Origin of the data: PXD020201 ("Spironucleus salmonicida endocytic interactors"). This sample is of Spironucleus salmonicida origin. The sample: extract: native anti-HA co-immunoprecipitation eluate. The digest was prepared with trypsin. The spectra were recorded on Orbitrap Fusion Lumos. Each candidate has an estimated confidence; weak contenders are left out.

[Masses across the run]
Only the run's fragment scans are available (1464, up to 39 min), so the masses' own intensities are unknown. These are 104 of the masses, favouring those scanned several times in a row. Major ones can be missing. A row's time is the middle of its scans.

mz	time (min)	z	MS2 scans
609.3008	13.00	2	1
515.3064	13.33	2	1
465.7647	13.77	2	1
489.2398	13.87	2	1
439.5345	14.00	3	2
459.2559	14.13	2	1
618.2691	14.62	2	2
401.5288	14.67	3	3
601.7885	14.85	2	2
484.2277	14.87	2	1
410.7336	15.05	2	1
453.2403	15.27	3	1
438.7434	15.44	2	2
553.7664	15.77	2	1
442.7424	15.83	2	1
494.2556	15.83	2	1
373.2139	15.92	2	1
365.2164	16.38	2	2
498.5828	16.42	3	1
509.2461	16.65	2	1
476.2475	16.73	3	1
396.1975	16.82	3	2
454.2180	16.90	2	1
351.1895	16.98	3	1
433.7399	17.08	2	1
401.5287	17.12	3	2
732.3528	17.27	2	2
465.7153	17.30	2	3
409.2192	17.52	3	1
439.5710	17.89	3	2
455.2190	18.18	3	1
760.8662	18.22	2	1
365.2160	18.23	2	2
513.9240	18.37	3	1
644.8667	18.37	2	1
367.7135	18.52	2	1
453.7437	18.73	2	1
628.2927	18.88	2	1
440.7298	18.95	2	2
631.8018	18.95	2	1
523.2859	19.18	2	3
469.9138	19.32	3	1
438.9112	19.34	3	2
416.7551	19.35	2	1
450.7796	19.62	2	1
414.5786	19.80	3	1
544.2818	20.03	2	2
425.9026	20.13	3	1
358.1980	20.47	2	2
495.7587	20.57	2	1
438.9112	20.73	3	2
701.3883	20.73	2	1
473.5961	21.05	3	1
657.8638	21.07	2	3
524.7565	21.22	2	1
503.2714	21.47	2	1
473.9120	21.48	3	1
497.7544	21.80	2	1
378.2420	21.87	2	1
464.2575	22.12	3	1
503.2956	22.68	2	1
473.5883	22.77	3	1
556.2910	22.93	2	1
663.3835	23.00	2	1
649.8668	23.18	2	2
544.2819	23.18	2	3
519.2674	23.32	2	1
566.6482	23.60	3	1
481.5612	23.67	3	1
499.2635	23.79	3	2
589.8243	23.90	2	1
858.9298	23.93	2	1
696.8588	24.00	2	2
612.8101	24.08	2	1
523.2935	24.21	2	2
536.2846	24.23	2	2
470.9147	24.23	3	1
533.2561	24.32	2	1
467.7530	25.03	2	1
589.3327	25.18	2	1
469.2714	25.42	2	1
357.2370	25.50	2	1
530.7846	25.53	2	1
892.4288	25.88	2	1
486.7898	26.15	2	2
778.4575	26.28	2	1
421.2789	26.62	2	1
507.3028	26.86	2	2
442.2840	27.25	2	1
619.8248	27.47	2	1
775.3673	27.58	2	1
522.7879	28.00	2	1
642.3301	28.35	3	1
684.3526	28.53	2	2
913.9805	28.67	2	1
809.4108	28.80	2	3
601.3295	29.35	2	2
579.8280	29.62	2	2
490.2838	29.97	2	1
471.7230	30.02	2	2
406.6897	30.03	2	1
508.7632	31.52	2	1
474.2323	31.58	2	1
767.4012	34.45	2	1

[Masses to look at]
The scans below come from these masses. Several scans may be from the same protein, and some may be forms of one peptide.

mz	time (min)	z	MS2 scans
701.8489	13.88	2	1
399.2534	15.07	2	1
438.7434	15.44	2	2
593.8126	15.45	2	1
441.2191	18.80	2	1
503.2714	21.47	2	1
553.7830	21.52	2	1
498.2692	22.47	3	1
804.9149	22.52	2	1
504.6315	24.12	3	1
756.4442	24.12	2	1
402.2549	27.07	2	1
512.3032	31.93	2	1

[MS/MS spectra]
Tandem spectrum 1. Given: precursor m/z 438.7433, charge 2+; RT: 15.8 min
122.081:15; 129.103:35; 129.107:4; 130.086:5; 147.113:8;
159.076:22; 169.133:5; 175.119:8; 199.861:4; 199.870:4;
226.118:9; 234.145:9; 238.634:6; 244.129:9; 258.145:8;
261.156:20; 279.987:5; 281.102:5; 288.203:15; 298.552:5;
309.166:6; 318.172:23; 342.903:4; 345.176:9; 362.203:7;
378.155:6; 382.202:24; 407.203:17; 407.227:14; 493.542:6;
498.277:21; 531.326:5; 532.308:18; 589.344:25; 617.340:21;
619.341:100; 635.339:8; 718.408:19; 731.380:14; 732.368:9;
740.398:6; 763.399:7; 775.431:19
Sequence: TGVSGLQSK, probability 99%
Fragment matches: y6 = 619.341, y1-H2O = 129.103, b2 = 159.076, y7 = 718.408, y8 = 775.431, y5 = 532.308, int. GVS = 244.129, b4 = 345.176, int. GVS-H2O = 226.118, y2 = 234.145, b3 = 258.145, y1 = 147.113, y3 = 362.203, y1-NH3 = 130.086

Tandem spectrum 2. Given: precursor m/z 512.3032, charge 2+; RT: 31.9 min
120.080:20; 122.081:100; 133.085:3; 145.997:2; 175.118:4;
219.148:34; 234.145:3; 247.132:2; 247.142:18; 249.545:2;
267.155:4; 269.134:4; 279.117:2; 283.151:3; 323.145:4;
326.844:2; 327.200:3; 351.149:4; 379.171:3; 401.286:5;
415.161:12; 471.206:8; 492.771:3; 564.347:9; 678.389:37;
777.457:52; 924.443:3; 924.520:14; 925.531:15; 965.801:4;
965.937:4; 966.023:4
Sequence: VFVNYLLR, probability 98%
Fragment matches: y6 = 777.457, y5 = 678.389, a2 = 219.148, imm(F) = 120.080, b2 = 247.142, y7 13C = 925.531, y7 = 924.520, y4 = 564.347, y3 = 401.286, y1 = 175.118

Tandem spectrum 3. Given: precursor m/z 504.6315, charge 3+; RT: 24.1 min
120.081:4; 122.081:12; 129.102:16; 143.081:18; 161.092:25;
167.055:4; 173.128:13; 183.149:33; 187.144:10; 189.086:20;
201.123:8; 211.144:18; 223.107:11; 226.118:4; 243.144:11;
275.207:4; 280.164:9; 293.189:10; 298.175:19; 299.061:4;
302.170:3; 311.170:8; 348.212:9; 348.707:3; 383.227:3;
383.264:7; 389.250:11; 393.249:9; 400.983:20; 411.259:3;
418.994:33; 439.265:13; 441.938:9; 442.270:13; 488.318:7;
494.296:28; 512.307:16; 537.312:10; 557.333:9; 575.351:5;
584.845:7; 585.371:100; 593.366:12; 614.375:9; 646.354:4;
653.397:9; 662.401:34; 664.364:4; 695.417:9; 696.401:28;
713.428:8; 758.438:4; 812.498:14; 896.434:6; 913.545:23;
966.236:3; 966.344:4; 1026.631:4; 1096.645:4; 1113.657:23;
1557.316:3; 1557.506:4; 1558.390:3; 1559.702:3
Sequence: STPLSLTVQPVNKK, probability 99%
Fragment matches: y5 = 585.371, y12^2 = 662.401, int. PL-CO = 183.149, y6-NH3 = 696.401, a2 = 161.092, y10 = 1113.657, y8 = 913.545, b2 = 189.086, int. PLS = 298.175, int. PL = 211.144, int. PLSLT = 512.307, y1-H2O = 129.102, y7 = 812.498, y12^3 13C = 442.270, int. LS-CO = 173.128, int. PVNK = 439.265, y3 = 389.250, int. NK = 243.144, y5^2 = 293.189, int. PLS-H2O = 280.164, y10^2 = 557.333, y12-H2O^2 = 653.397, y12^3 = 441.938, int. LS = 201.123, int. PVN = 311.170, y6 = 713.428, y4 = 488.318, int. QP = 226.118, y9 = 1026.631, y2 = 275.207, int. SLT = 302.170, y6-NH3^2 = 348.707, int. PLSL = 411.259

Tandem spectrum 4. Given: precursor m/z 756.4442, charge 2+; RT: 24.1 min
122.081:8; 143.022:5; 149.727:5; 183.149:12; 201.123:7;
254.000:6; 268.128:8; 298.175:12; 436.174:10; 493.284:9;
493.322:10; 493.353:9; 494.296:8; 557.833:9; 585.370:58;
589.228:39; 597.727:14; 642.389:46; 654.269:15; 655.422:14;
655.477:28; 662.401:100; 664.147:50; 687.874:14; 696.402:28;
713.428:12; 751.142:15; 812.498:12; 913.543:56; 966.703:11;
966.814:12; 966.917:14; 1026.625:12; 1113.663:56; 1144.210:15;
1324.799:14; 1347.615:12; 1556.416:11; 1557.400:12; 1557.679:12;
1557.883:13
The same neutral mass as scan 3, at another charge and at about the same time. Recurring here: that scan's y5, y6, y7, y8, y9, y10 and y12^2.
Sequence: STPLSLTVQPVNKK, probability 99%
Fragment matches: y12^2 = 662.401, y5 = 585.370, y8 = 913.543, y10 = 1113.663, y6-NH3 = 696.402, y7 = 812.498, int. PLS = 298.175, y9 = 1026.625, y6 = 713.428, b3-H2O = 268.128, int. LS = 201.123

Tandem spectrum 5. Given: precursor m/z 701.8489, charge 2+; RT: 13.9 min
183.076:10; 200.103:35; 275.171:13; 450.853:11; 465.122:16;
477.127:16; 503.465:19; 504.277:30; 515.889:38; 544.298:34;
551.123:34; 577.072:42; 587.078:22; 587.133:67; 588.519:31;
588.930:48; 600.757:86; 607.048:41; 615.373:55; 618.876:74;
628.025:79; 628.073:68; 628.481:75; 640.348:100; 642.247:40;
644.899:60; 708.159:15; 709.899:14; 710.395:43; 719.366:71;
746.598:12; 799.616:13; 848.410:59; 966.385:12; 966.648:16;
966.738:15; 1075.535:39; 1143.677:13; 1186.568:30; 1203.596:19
Sequence: AQQNLESQTQQK, probability 99%
Fragment matches: y6 = 719.366, y7 = 848.410, y9 = 1075.535, b2 = 200.103, y4 = 504.277, y10-NH3 = 1186.568, y10 = 1203.596, y2 = 275.171, b2-NH3 = 183.076

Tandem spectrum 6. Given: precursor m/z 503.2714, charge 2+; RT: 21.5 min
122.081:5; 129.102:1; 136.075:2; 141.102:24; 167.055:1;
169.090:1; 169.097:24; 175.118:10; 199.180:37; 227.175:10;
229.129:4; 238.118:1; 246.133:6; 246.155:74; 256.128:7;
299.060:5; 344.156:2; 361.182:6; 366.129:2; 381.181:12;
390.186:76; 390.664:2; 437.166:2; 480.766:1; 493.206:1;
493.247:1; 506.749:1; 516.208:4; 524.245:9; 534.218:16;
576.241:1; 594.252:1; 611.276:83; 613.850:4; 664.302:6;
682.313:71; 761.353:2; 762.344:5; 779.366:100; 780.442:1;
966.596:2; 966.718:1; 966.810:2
Sequence: LLPASYDAR, probability 99%
Fragment matches: y7 = 779.366, y5 = 611.276, y7^2 = 390.186, y2 = 246.155, y6 = 682.313, a2 = 199.180, int. PA = 169.097, int. PA-CO = 141.102, int. PASYD = 534.218, y7-H2O^2 = 381.181, b2 = 227.175, y1 = 175.118, y4 = 524.245, int. PAS = 256.128, y3 = 361.182, y6-H2O = 664.302, y7-NH3 = 762.344, y2-NH3 = 229.129, y7-H2O = 761.353, y3-NH3 = 344.156, int. SYD = 366.129, imm(Y) = 136.075, int. ASYD = 437.166, y5-NH3 = 594.252, int. PAS-H2O = 238.118

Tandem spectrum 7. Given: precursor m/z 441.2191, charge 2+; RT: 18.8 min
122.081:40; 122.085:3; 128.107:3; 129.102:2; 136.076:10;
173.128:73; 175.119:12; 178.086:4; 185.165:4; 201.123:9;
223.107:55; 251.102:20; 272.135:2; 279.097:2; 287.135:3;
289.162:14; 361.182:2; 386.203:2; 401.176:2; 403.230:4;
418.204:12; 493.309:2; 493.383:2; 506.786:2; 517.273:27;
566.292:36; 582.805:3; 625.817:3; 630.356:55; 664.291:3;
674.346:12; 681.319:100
Sequence: SIDYVER, probability 90%
Fragment matches: y5 = 681.319, a2 = 173.128, y4 = 566.292, int. DY-CO = 251.102, y1 = 175.119, imm(Y) = 136.076, b2 = 201.123, y3 = 403.230, y2-NH3 = 287.135, y5-NH3 = 664.291, int. DY = 279.097, y3-NH3 = 386.203

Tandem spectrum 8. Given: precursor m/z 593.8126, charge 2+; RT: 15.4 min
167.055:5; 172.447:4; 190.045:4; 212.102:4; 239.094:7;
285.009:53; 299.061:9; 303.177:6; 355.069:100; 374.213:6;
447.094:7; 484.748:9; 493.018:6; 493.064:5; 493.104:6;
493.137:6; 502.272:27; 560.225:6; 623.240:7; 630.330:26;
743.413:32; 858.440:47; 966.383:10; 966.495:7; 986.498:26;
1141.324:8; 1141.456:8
Sequence: VTQDLQQAGAR, probability 99%
Fragment matches: y8 = 858.440, y7 = 743.413, y5 = 502.272, y9 = 986.498, y6 = 630.330, y9-H2O^2 = 484.748, y3 = 303.177, y4 = 374.213

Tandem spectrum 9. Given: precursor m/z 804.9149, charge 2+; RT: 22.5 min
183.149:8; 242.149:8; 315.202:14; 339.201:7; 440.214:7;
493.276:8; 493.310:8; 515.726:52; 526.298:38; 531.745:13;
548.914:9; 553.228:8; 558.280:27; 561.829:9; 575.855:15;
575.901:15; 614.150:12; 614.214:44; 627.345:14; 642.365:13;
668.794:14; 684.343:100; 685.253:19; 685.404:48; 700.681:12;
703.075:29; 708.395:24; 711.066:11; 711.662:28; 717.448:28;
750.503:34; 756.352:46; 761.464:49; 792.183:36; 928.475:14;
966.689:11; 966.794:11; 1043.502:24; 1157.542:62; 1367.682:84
Sequence: LQPLNDSDVTPNPAK, probability 99%
Fragment matches: y13^2 = 684.343, y13 = 1367.682, y11 = 1157.542, y5 = 526.298, y10 = 1043.502, y6 = 627.345, y9 = 928.475, y3 = 315.202, b2 = 242.149, int. PLND = 440.214, b3 = 339.201

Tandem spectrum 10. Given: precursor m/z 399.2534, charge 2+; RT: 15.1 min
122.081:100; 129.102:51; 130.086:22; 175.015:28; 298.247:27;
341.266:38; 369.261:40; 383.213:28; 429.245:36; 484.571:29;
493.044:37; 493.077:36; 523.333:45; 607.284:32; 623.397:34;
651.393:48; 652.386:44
Sequence: RLVPGQK, probability 95%
Fragment matches: y1-H2O = 129.102, b6 = 651.393, b5 = 523.333, b3 = 369.261, a3 = 341.266, y4 = 429.245, a6 = 623.397, y1-NH3 = 130.086

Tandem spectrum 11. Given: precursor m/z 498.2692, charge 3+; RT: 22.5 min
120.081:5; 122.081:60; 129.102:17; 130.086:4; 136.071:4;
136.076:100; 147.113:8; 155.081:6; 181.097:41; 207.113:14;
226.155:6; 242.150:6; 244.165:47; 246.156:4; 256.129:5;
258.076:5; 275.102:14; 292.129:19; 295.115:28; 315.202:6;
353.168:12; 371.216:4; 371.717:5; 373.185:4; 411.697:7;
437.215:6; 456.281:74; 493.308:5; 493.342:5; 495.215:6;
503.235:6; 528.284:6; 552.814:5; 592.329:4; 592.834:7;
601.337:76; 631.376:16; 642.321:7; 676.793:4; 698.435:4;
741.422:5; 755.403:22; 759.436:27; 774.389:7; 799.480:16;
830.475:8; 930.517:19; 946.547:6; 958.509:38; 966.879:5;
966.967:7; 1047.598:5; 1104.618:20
Sequence: YQPGTFTNRLAPK, probability 99%
Fragment matches: imm(Y) = 136.076, y11^2 = 601.337, y2 = 244.165, y10 = 1104.618, b2 = 292.129, y1-H2O = 129.102, y7 = 799.480, b2-NH3 = 275.102, y1 = 147.113, y8 = 946.547, y3 = 315.202, y2-H2O = 226.155, int. PG = 155.081, y10^2 = 552.814, y9 = 1047.598, imm(F) = 120.081, int. PGT = 256.129, y11-H2O^2 = 592.329, y6 = 698.435, y1-NH3 = 130.086

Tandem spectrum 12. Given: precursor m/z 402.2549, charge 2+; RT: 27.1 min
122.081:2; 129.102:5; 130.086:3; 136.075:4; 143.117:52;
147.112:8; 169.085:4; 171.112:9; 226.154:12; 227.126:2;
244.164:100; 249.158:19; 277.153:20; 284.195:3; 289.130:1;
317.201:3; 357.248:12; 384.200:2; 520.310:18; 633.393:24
Sequence: GIIYIPK, probability 95%
Fragment matches: y2 = 244.164, a2 = 143.117, y5 = 633.393, int. IY = 277.153, int. IY-CO = 249.158, y4 = 520.310, y2-H2O = 226.154, y3 = 357.248, b2 = 171.112, y1 = 147.112, y1-H2O = 129.102, imm(Y) = 136.075, b3 = 284.195, y5^2 = 317.201, y1-NH3 = 130.086

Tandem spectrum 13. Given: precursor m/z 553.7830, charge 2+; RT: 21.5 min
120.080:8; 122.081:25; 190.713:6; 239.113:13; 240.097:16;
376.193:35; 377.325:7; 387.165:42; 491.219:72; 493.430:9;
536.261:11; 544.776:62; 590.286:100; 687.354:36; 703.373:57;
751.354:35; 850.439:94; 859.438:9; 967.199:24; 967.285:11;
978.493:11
Sequence: QQFLVDNSR, probability 99%
Fragment matches: y5 = 590.286, y7 = 850.439, y4 = 491.219, prec-H2O^2 = 544.776, y6 = 703.373, b3-NH3 = 387.165, y3 = 376.193, b2-NH3 = 240.097, b2-H2O = 239.113, y8 = 978.493, imm(F) = 120.080

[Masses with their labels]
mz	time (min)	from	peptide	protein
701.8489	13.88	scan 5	AQQNLESQTQQK	Uncharacterized protein (V6LES4)
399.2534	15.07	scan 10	RLVPGQK	Ribosomal protein L2 (V6LKR5)
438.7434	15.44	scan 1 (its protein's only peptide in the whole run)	TGVSGLQSK	Alpha adaptin (V6LTJ7) (rests on one peptide)
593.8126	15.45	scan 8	VTQDLQQAGAR	Uncharacterized protein (V6LES4)
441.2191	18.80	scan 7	SIDYVER	Ribosomal protein L2 (V6LKR5)
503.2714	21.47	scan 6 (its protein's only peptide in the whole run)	LLPASYDAR	Aminoacyl-histidine dipeptidase (V6LQ45) (rests on one peptide)
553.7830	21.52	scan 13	QQFLVDNSR	Uncharacterized protein (V6LES4)
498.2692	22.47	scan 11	YQPGTFTNRLAPK	Small ribosomal subunit protein uS2 (V6LCN2)
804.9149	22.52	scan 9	LQPLNDSDVTPNPAK	Basal body protein (V6LQF6)
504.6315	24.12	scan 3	STPLSLTVQPVNKK	Uncharacterized protein (V6LXU4)
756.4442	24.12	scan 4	STPLSLTVQPVNKK	Uncharacterized protein (V6LXU4)
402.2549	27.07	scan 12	GIIYIPK	Heat shock protein 90 (V6LTH4)
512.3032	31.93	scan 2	VFVNYLLR	Basal body protein (V6LQF6)

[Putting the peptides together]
- Scans 2 and 9: 2 peptides of Basal body protein (SS50377_13055, V6LQF6). These scans cover residues 159-181 of its 504 residues.
- Scans 5, 8 and 13: 3 peptides of Uncharacterized protein (SS50377_18477, V6LES4). These scans cover residues 94-105, 158-168 and 258-266 of its 454 residues.
- Scans 7 and 10: 2 peptides of Ribosomal protein L2 (SS50377_15865, V6LKR5). These scans cover residues 30-36 and 227-233 of its 250 residues.